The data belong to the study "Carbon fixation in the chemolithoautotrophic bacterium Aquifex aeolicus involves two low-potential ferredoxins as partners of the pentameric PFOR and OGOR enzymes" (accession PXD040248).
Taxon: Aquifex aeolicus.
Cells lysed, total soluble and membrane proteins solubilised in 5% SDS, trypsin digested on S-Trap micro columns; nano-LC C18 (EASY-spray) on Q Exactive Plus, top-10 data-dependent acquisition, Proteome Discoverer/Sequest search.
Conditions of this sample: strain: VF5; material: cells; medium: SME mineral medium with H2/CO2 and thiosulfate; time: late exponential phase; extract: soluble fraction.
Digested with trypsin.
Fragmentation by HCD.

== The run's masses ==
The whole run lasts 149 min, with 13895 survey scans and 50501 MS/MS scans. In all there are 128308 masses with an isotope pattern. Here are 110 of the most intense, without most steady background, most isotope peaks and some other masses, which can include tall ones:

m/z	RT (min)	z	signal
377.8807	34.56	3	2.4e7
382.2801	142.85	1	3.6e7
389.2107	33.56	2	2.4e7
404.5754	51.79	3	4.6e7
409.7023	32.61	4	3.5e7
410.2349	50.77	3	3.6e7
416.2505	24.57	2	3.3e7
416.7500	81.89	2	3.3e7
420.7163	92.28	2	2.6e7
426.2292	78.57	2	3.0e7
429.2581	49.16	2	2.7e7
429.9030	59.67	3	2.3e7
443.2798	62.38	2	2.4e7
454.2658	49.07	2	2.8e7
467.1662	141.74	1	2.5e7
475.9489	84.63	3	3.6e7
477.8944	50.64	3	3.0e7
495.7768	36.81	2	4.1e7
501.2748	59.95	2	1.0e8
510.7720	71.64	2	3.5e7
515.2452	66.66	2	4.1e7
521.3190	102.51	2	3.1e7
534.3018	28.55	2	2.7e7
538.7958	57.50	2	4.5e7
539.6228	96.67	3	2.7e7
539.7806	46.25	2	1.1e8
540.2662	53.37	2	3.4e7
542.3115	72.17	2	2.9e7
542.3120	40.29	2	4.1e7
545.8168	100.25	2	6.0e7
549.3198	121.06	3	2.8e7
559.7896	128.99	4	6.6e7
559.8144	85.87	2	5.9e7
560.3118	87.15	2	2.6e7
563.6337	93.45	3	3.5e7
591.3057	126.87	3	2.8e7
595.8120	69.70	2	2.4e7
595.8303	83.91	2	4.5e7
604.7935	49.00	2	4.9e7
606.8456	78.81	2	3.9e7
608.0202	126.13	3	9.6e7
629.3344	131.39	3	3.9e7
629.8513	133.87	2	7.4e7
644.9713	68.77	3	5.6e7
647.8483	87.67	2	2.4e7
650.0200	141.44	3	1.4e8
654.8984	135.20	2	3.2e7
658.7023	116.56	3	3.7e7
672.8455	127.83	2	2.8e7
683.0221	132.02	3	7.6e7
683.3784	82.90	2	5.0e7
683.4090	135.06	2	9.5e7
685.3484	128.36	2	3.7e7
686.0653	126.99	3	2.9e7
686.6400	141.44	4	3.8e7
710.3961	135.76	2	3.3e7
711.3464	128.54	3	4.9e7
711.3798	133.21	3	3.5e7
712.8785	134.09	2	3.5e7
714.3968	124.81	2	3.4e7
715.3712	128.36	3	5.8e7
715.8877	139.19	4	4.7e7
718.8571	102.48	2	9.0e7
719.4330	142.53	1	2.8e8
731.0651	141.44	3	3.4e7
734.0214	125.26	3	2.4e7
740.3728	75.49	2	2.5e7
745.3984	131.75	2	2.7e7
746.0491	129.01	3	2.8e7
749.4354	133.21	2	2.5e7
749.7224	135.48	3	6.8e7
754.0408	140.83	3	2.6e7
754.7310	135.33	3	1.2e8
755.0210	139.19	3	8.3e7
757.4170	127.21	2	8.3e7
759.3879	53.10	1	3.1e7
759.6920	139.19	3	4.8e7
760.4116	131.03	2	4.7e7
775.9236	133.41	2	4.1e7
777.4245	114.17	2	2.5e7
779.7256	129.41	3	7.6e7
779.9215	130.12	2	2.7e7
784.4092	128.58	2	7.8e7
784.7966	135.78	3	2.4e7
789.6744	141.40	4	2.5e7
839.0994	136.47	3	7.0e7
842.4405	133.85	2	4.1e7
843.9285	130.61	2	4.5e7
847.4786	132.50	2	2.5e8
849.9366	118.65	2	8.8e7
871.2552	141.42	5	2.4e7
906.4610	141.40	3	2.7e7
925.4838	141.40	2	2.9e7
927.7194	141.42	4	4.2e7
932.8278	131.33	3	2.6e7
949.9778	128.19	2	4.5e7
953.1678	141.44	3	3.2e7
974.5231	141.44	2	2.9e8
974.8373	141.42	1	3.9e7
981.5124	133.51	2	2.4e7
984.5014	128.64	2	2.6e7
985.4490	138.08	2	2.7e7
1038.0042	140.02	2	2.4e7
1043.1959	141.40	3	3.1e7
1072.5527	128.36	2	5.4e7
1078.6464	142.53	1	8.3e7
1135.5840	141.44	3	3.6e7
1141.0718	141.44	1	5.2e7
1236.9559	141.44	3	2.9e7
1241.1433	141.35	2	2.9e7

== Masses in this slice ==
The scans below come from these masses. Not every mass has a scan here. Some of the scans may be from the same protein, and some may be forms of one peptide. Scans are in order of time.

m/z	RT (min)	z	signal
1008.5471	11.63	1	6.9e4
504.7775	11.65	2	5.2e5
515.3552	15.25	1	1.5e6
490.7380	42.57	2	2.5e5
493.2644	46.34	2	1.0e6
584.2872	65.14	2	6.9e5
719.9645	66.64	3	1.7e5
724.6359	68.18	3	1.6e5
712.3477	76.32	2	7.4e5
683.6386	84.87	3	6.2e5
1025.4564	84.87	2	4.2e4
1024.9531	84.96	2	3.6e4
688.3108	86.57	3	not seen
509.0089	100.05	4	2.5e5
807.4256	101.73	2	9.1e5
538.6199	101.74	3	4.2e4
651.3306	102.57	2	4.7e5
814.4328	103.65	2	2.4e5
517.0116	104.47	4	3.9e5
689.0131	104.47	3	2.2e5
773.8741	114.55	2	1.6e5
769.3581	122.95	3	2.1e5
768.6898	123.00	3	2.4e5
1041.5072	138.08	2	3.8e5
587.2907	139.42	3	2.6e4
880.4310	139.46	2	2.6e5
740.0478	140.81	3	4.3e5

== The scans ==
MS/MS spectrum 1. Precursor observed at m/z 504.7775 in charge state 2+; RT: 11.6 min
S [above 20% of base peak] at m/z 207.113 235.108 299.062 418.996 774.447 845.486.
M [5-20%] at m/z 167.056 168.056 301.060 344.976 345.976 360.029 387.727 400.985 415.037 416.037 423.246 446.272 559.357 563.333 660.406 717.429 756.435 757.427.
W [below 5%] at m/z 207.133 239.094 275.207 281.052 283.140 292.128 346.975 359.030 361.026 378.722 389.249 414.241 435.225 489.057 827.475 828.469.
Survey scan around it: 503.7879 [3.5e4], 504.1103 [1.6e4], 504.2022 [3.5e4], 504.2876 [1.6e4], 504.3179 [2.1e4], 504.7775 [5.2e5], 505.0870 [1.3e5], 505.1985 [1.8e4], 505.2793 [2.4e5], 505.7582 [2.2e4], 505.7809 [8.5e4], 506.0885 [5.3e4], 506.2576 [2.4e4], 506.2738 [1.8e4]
Marked peaks: a2 207.113; b2 235.108; y2 275.207; b3 292.128; y8-H2O^2 378.722; y8^2 387.727; y3 389.249; y9-H2O^2 414.241; y9^2 423.246; y4 446.272; y5 559.357; y6 660.406; y7 717.429; y8-H2O 756.435; y8-NH3 757.427; y8 774.447; y9-H2O 827.475; y9 845.486
Leading candidate: YAGGTLGNKK (very high, 99%)

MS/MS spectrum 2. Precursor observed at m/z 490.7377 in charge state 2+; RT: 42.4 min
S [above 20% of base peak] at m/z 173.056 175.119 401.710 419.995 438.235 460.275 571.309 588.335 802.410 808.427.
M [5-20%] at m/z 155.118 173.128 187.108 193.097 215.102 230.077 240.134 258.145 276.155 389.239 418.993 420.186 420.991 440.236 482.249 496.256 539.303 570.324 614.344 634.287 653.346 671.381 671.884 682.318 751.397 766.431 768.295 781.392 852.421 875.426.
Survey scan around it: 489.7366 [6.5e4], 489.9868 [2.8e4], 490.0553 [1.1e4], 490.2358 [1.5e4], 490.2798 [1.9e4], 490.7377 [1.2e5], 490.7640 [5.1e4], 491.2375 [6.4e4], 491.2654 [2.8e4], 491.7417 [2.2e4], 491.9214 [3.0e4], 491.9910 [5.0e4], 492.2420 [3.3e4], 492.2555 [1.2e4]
Marked peaks: b2 173.056; b3 230.077; y2-H2O 258.145; y2 276.155; y3 389.239; int GYQA 420.186; y4 460.275; y5-H2O 570.324; y5-NH3 571.309; y5 588.335; y6 751.397
Leading candidate: DGGYQALEK (very high, 99%)
Likely also present: KAVADWYK (2+, m/z 490.76): y3 496.256; y5 682.318; y6 781.392; y7 852.421

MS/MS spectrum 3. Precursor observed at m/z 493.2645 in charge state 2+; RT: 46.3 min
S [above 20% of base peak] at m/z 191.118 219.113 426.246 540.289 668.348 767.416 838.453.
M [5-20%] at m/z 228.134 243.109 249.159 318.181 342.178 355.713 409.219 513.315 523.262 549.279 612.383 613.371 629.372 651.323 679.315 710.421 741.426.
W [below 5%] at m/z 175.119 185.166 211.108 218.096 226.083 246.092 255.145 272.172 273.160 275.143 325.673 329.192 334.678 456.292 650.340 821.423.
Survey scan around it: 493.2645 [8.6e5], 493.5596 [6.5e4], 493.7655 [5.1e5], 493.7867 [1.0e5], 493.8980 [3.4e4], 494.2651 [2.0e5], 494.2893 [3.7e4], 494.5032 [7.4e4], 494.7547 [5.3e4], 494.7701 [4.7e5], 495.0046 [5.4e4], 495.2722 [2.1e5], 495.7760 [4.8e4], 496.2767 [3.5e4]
Marked peaks: y1 175.119; a2 191.118; b2 219.113; int VQ 228.134; int QN 243.109; y2-NH3 255.145; y2 272.172; b3 318.181; y3 329.192; y6^2 334.678; int VQN 342.178; y4-NH3 409.219; y4 426.246; y5-NH3 523.262; y5 540.289; y6-NH3 651.323; y6 668.348; y7 767.416; y8-NH3 821.423; y8 838.453
Leading candidate: FAVQNPGPR (very high, 99%)

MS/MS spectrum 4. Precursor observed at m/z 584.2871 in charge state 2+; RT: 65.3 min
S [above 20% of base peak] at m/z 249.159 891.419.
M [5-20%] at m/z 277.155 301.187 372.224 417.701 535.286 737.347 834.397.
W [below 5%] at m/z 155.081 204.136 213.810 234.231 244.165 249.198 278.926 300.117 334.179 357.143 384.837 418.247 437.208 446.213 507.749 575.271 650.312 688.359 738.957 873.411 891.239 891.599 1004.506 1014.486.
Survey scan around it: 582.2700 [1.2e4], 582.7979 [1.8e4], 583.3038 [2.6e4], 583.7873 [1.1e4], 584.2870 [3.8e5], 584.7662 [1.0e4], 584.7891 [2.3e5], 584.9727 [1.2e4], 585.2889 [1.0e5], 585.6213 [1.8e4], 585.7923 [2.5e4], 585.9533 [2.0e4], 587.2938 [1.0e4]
Marked peaks: int GP 155.081; y2 244.165; a2 249.159; b2 277.155; int PSD 300.117; y3 301.187; b3 334.179; y4 372.224; y8^2 417.701; y9-H2O^2 437.208; y9^2 446.213; y5 535.286; y6 650.312; y7 737.347; y8 834.397; y9-H2O 873.411; y9 891.419; y10 1004.506
Leading candidate: YIGPSDYAGPK (very high, 99%)

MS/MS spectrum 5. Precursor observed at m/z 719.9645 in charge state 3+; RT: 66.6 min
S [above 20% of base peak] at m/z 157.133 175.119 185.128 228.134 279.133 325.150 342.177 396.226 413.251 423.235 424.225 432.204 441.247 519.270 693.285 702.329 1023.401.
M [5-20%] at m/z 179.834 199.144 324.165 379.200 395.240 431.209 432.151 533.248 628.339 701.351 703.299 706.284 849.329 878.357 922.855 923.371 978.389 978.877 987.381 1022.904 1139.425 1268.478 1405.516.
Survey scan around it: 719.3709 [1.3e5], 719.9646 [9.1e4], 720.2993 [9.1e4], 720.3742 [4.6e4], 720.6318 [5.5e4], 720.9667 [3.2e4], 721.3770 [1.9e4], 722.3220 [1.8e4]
Marked peaks: a2 157.133; y1 175.119; b2 185.128; y3 432.204; y4 533.248; y5 693.285; y13^2 849.329; y7 878.357; y14^2 922.855; y15-H2O^2 978.389; y15-NH3^2 978.877; y15^2 987.381; y16^2 1022.904; y16^2 M+1 1023.401; y9 1139.425; y10 1268.478; y11 1405.516
Leading candidate: IAEFYEHETC(+57.02)GQC(+57.02)TPC(+57.02)R (very high, 99%)

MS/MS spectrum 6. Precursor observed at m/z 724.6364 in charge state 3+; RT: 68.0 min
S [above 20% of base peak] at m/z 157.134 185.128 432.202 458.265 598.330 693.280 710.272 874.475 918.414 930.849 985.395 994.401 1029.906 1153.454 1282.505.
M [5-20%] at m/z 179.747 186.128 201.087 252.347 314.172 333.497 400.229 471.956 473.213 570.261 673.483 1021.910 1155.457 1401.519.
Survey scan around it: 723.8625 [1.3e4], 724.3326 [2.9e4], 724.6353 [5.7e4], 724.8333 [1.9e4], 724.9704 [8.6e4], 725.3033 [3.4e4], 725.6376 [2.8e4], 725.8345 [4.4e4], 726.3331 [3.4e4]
Against scan 5, this peptide measures about 14.02 Da heavier. The peaks in common include that scan's b2, y3 and y5. Moved by the same mass, divided by the ion's charge: scan 5's y9 to 1153.454, y10 to 1282.505, y15^2 to 994.401, y16^2 to 1029.906.
Marked peaks: a2 157.134; b2 185.128; int AE 201.087; b3 314.172; y3 432.202; y5 693.280; y15-H2O^2 985.395; y15^2 994.401; y16^2 1029.906; y9 1153.454; y10 1282.505
Leading candidate: IAEFYEHETC(+71.04)GQC(+57.02)TPC(+57.02)R (moderate, 70%)

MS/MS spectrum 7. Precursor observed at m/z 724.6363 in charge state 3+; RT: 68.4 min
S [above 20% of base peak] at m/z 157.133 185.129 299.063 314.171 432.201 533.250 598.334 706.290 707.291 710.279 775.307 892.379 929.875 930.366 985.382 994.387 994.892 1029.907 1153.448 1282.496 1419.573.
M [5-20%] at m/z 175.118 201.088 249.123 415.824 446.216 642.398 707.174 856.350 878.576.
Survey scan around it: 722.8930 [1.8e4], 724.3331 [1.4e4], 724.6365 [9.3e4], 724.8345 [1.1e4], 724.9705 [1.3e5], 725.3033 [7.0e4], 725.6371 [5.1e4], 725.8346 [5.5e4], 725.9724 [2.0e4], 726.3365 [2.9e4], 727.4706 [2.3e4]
Relative to scan 5, this peptide measures about 14.02 Da heavier. Shared peaks include that scan's b2, y1, y3 and y4. Moved by the same mass, divided by the ion's charge: scan 5's y5 to 707.291, y7 to 892.379, y9 to 1153.448, y10 to 1282.496, y13^2 to 856.350.
Marked peaks: a2 157.133; y1 175.118; b2 185.129; int AE 201.088; b3 314.171; y3 432.201; y4 533.250; y5 707.291; y11^2 710.279; y13^2 856.350; y7 892.379; y14^2 929.875; y15-H2O^2 985.382; y15^2 994.387; y15^2 M+1 994.892; y16^2 1029.907; y9 1153.448; y10 1282.496; y11 1419.573
Leading candidate: IAEFYEHETC(+57.02)GQC(+71.04)TPC(+57.02)R (high, 90%)

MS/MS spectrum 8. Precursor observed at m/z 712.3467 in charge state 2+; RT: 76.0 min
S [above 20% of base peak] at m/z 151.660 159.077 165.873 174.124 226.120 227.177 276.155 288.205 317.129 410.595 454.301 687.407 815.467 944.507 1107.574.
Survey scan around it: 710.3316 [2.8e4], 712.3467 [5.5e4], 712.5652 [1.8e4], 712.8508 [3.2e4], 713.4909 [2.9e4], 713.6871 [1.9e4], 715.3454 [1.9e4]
Marked peaks: int LL 227.177; y2 276.155; b3 317.129; y6 687.407; y7 815.467; y8 944.507; y9 1107.574
Leading candidate: VGC(+57.02)YEQANLLEK (high, 90%)

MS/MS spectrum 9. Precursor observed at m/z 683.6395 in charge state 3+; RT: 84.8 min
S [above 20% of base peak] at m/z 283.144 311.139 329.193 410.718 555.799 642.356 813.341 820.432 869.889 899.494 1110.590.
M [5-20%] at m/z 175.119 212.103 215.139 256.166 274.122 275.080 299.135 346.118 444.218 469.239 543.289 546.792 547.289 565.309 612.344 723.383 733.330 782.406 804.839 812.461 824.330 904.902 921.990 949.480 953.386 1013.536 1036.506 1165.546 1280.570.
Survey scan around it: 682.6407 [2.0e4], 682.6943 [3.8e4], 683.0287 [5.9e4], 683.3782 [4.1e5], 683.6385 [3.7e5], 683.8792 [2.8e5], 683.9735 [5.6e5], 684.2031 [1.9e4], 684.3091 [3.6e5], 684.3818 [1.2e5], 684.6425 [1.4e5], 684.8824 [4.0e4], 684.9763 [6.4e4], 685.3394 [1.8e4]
Marked peaks: y1 175.119; int IC(+57.02) 274.122; int C(+57.02)N 275.080; a2 283.144; b2 311.139; int C(+57.02)NA 346.118; y7^2 410.718; y4 565.309; y6 723.383; y13^2 733.330; y14-NH3^2 804.839; y14^2 813.341; y7 820.432; y15^2 869.889; y8 949.480; y9 1036.506; y10 1165.546; y11 1280.570
Leading candidate: YFIC(+57.02)NADESEPGTFKDR (very high, 99%)
Likely also present: AAIPNSGIVVDGPR (2+, m/z 683.38): b3 256.166; y3 329.193; y4 444.218; y5 543.289; y6 642.356; y8 812.461; y9 899.494; y10 1013.536; y11 1110.590

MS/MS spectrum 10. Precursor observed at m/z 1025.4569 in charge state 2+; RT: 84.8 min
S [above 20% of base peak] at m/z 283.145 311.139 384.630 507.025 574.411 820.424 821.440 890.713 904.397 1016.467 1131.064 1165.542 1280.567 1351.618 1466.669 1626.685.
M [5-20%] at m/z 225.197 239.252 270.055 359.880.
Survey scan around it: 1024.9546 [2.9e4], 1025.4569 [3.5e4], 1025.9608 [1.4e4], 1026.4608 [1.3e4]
Marked peaks: a2 283.145; b2 311.139; y7 820.424; y10 1165.542; y11 1280.567; y12 1351.618
Leading candidate: YFIC(+57.02)NADESEPGTFKDR picked at isotope +1 (high, 90%)

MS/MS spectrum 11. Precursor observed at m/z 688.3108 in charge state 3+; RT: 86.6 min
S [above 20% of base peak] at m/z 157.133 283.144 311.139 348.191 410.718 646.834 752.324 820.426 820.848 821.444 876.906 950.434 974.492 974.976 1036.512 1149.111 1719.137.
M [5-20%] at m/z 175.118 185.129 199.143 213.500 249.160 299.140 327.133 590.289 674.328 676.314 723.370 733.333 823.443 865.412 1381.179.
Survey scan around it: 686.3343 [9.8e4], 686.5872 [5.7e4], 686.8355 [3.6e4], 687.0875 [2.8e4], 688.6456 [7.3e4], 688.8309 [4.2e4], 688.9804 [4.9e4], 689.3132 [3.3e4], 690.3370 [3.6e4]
Marked peaks: y1 175.118; a2 283.144; b2 311.139; y7^2 410.718; y10^2 590.289; y6 723.370; y7 820.426; y15^2 876.906; y16^2 950.434; y9 1036.512
Leading candidate: YFIC(+57.02)NADE(+14.02)SEPGTFKDR (very low, 25%)

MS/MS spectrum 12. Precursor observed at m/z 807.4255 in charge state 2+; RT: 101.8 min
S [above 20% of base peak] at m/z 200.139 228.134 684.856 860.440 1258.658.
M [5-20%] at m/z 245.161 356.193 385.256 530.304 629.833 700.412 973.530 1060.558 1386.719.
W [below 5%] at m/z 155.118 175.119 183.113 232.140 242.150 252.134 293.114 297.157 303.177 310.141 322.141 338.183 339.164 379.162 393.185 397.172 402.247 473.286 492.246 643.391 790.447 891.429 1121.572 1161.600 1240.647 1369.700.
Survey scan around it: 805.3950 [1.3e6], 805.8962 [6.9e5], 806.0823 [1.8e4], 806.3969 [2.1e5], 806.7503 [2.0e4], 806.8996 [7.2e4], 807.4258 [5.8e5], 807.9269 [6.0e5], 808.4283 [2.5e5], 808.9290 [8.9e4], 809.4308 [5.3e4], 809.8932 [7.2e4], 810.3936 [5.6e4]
Marked peaks: y1 175.119; a2 200.139; b2 228.134; y2 232.140; int IQ 242.150; y3 303.177; b3-H2O 338.183; b3-NH3 339.164; b3 356.193; y4 402.247; y5 473.286; y6 530.304; y13^2 629.833; y7 643.391; y14-H2O^2 684.856; y8 700.412; y9 860.440; y10 973.530; y11 1060.558; y12 1161.600; y13-H2O 1240.647; y13 1258.658; y14-NH3 1369.700; y14 1386.719
Leading candidate: NIQPTSIC(+57.02)GLGAVAGR (very high, 99%)

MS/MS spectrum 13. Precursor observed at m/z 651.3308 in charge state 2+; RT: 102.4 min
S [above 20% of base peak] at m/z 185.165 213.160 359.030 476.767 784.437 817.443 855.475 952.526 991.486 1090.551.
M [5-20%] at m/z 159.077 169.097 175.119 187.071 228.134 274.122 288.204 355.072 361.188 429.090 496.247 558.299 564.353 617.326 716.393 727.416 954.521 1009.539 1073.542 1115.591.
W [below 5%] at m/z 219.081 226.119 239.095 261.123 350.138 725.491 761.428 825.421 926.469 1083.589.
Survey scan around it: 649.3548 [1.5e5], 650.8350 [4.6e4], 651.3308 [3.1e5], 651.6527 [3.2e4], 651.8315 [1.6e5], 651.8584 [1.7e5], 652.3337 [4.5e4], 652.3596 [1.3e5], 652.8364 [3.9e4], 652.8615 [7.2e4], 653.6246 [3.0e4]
Marked peaks: a2 159.077; int PA 169.097; y1 175.119; b2 187.071; int PAG 226.119; int YP 261.123; y2 288.204; b3 350.138; y8^2 476.767; y9^2 558.299; y4 564.353; y5 727.416; y6 784.437; y7 855.475; y8 952.526; y9 1115.591
Leading candidate: GEYPAGYYILR (very high, 99%)

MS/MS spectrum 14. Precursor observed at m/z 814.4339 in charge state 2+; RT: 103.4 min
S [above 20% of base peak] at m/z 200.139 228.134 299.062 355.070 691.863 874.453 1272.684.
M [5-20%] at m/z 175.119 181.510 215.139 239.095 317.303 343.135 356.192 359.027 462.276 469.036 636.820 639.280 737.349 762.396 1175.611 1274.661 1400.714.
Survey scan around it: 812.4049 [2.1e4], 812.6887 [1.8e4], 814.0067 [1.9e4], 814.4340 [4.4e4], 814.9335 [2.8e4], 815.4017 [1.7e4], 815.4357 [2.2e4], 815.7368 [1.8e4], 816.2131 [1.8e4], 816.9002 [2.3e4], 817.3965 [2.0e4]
Marked peaks: y1 175.119; a2 200.139; b2 228.134; b3 356.192; y14-H2O^2 691.863; y9 874.453; y12 1175.611; y13 1272.684; y14 1400.714
Leading candidate: NIQPTSIC(+71.04)GLGAVAGR (very low, 35%)

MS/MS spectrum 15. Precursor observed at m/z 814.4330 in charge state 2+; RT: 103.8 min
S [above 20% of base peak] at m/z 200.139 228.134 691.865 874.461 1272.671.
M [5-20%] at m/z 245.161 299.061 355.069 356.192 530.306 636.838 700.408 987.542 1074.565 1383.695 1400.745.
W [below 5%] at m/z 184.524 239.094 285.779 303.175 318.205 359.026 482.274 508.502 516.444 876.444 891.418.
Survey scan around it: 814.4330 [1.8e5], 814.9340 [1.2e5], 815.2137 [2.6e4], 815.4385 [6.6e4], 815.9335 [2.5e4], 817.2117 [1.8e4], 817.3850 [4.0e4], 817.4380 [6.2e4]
Compared with scan 12, this peptide measures about 14.01 Da heavier. Shared peaks include that scan's b2, b3, y3, y6 and y8. Shifted by that mass, divided by the ion's charge: that scan's y9 to 874.461, y10 to 987.542, y11 to 1074.565, y13 to 1272.671, y13^2 to 636.838.
Marked peaks: a2 200.139; b2 228.134; y3 303.175; b3 356.192; y6 530.306; y13^2 636.838; y14-H2O^2 691.865; y8 700.408; y9 874.461; y10 987.542; y11 1074.565; y13 1272.671; y14-NH3 1383.695; y14 1400.745
Leading candidate: NIQPTSIC(+71.04)GLGAVAGR (high, 90%)

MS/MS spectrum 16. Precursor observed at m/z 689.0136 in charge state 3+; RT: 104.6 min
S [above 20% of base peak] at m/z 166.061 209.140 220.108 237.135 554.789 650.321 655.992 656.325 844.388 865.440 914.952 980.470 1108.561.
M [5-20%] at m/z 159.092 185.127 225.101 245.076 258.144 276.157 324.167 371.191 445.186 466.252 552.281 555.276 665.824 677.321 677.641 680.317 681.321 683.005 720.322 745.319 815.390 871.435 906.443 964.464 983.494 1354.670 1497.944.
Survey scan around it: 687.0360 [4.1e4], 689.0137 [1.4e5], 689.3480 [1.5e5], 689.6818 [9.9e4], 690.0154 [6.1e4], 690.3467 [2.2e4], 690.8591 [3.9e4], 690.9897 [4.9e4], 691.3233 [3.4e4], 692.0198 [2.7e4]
Marked peaks: int AL 185.127; a2 209.140; int HS 225.101; b2 237.135; int DE 245.076; y2-H2O 258.144; y2 276.157; b3 324.167; b5 552.281; y10^2 554.789; y17^3 655.992; y17^3 M+1 656.325; b6 681.321; p-H2O^3 683.005; b7 844.388; y8 865.440; y15^2 871.435; y16-NH3^2 906.443; y16^2 914.952; y9 980.470; y17^2 983.494; y10 1108.561
Leading candidate: VHSIDEYLKDGGYQALEK (very high, 99%)

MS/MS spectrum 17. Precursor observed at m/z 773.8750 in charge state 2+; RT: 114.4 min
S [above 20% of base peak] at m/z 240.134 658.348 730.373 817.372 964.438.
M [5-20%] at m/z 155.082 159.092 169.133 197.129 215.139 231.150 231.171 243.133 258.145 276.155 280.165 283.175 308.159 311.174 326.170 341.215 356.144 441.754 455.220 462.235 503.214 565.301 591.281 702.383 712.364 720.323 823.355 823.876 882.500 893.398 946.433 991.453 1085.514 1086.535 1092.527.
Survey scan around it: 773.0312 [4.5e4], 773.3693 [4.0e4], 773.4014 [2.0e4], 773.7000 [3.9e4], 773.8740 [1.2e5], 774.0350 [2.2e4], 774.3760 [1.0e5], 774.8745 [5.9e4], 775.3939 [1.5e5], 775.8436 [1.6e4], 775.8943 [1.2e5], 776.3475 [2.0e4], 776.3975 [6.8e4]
Marked peaks: imm W 159.092; int TL-H2O 197.129; int TL 215.139; int LE 243.133; y2-H2O 258.145; y2 276.155; b3-H2O 308.159; b3 326.170; int PEE 356.144; b4 455.220; y3 462.235; int FPEE 503.214; b5-H2O 565.301; y4 591.281; a6 702.383; b6-H2O 712.364; y5 720.323; b6 730.373; y6 817.372; y7-H2O 946.433; y7 964.438; b9 1085.514; y8 1092.527
Leading candidate: (-17.03)-QTLEKFPEEWEK (very high, 99%)

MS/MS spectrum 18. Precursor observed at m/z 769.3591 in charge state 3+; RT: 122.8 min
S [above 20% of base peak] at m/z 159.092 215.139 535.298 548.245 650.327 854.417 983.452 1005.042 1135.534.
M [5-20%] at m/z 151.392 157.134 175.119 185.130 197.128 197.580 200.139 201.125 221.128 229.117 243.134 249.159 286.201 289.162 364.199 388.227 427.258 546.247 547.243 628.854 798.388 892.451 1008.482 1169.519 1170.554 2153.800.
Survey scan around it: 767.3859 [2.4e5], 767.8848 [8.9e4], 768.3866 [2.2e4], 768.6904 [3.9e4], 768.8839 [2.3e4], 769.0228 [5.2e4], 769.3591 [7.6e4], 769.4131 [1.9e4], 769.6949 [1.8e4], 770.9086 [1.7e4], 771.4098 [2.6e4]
Marked peaks: imm W 159.092; y1 175.119; a2 249.159; y2 289.162; y3 388.227; y4 535.298; y5 650.327; y7 854.417; b8 892.451; y8 983.452; b10 1135.534; y9 1169.519
Leading candidate: IYKGEATEQDWEGFDFVNR picked at isotope +2 (very high, 99%)

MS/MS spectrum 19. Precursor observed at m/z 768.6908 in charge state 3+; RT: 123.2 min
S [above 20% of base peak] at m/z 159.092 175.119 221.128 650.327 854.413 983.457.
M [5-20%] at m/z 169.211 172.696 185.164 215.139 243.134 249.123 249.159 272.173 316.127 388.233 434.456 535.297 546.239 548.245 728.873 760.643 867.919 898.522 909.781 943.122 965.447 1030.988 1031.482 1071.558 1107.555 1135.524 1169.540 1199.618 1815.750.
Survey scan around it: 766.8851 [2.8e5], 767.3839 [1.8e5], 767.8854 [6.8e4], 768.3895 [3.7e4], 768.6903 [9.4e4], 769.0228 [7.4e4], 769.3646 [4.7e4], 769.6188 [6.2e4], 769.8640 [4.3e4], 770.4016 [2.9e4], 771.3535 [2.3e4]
Marked peaks: imm W 159.092; y1 175.119; a2 249.159; int WE 316.127; y3 388.233; y4 535.297; y5 650.327; y7 854.413; y8-H2O 965.447; y8 983.457; b10 1135.524; y9 1169.540
Leading candidate: IYKGEATEQDWEGFDFVNR (high, 90%)

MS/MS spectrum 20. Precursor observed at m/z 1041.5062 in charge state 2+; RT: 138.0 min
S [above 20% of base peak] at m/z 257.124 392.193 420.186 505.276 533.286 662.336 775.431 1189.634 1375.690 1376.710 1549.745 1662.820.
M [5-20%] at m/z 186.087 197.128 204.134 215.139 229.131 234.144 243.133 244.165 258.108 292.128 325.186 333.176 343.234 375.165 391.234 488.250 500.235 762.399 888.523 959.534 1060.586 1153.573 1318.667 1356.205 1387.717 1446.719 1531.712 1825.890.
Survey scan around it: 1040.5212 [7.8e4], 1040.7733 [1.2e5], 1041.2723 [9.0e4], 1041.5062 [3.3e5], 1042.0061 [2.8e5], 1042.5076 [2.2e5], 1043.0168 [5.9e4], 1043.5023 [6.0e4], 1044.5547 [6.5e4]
Marked peaks: b3 186.087; y2 204.134; int IE-CO 215.139; a4 229.131; int IE 243.133; b4 257.124; int GAY 292.128; y3 333.176; a5 392.193; b5 420.186; y5 533.286; y6 662.336; y9 959.534; y10 1060.586; y11 1189.634; y12 1318.667; y13 1375.690; b15-H2O 1531.712; y15 1662.820; y16 1825.890
Leading candidate: GAGAYIC(+71.04)GEETALIESLEGK (moderate, 75%)

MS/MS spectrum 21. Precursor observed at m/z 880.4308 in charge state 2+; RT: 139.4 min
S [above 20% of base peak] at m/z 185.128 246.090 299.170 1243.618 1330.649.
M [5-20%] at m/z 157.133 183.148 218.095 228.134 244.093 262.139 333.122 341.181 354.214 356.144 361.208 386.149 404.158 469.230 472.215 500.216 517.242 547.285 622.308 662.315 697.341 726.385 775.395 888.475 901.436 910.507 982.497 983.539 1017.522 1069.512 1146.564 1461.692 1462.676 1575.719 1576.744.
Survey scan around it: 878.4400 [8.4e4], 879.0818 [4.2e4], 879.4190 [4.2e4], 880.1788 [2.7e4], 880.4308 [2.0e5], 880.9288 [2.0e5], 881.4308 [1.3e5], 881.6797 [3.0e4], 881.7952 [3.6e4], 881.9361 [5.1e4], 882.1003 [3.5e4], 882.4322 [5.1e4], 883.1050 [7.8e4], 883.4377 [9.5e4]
Marked peaks: a2 157.133; b2 185.128; int NM-CO 218.095; int LN 228.134; int NM 246.090; y2 262.139; b3 299.170; int NMS 333.122; int PEE 356.144; y3 361.208; int PEEI 469.230; b5-NH3 500.216; b5 517.242; y4 547.285; y10^2 622.308; y5 662.315; int PEEIID 697.341; y6 775.395; y7 888.475; y8 1017.522; y9 1146.564; y10 1243.618; y11 1330.649; y12 1461.692; y13 1575.719
Leading candidate: ALNMSPEEIIDWVDK (very high, 99%)

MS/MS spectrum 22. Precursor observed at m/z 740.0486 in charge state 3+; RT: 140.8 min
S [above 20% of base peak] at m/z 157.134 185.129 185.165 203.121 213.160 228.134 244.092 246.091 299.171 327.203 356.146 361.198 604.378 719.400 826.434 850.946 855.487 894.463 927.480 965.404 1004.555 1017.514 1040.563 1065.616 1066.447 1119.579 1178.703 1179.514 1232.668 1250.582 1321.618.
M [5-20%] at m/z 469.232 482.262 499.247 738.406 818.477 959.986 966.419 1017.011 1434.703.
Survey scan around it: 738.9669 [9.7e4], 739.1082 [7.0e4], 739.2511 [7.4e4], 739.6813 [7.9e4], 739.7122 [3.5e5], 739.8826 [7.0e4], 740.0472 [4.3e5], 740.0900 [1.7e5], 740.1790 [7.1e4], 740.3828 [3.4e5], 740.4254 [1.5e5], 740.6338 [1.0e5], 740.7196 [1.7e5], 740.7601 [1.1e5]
Marked peaks: a2 157.134; b2 185.129; b3 299.171; int PEE 356.146; int PEEI 469.232; y5 604.378; y6 719.400; y7 818.477; y14^2 850.946; y15^2 894.463; y16^2 959.986; y8 1004.555; y17^2 1017.011; y17^2 M+1 1017.514; y9 1119.579; y10 1232.668
Leading candidate: ALNMSPEEIIDWVDKSTLR picked at isotope +1 (very high, 99%)

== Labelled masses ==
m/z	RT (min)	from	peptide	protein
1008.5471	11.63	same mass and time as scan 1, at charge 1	YAGGTLGNKK	nuoF
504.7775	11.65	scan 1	YAGGTLGNKK	nuoF
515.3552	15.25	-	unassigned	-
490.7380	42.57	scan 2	DGGYQALEK	nuoF
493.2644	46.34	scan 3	FAVQNPGPR	nuoF
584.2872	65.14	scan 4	YIGPSDYAGPK	nuoF
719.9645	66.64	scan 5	IAEFYEHETC(+57.02)GQC(+57.02)TPC(+57.02)R	nuoF
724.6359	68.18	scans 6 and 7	IAEFYEHETC(+57.02)GQC(+71.04)TPC(+57.02)R	nuoF
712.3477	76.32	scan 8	VGC(+57.02)YEQANLLEK	nuoF
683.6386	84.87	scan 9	YFIC(+57.02)NADESEPGTFKDR	nuoF
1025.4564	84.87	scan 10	YFIC(+57.02)NADESEPGTFKDR picked at isotope +1	nuoF
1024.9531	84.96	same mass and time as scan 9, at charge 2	YFIC(+57.02)NADESEPGTFKDR	nuoF
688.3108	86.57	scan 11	YFIC(+57.02)NADE(+14.02)SEPGTFKDR (only a guess)	nuoF, if the peptide is right
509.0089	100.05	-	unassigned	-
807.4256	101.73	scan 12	NIQPTSIC(+57.02)GLGAVAGR	nuoF
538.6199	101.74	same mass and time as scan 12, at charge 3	NIQPTSIC(+57.02)GLGAVAGR	nuoF
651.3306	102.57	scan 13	GEYPAGYYILR	nuoF
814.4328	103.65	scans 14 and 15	NIQPTSIC(+71.04)GLGAVAGR	nuoF
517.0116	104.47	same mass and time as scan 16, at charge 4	VHSIDEYLKDGGYQALEK	nuoF
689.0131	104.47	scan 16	VHSIDEYLKDGGYQALEK	nuoF
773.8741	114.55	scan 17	(-17.03)-QTLEKFPEEWEK	nuoF
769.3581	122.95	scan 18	IYKGEATEQDWEGFDFVNR picked at isotope +2	nuoF
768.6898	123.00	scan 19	IYKGEATEQDWEGFDFVNR	nuoF
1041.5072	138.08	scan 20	GAGAYIC(+71.04)GEETALIESLEGK (uncertain)	nuoF, if the peptide is right
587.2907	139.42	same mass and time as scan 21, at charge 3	ALNMSPEEIIDWVDK	nuoF
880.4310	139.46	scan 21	ALNMSPEEIIDWVDK	nuoF
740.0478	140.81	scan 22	ALNMSPEEIIDWVDKSTLR picked at isotope +1	nuoF

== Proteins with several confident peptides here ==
- Scans 1, 2, 3, 4, 5, 7, 8, 9, 10, 12, 13, 15, 16, 17, 18, 19, 21 and 22: 14 peptides of NADH-quinone oxidoreductase subunit F (nuoF, O66841). These scans cover residues 28-64, 79-104, 136-146, 240-250, 279-288, 338-401 and 405-416 of its 426 residues. Scans 6, 11, 14 and 20 may belong here too.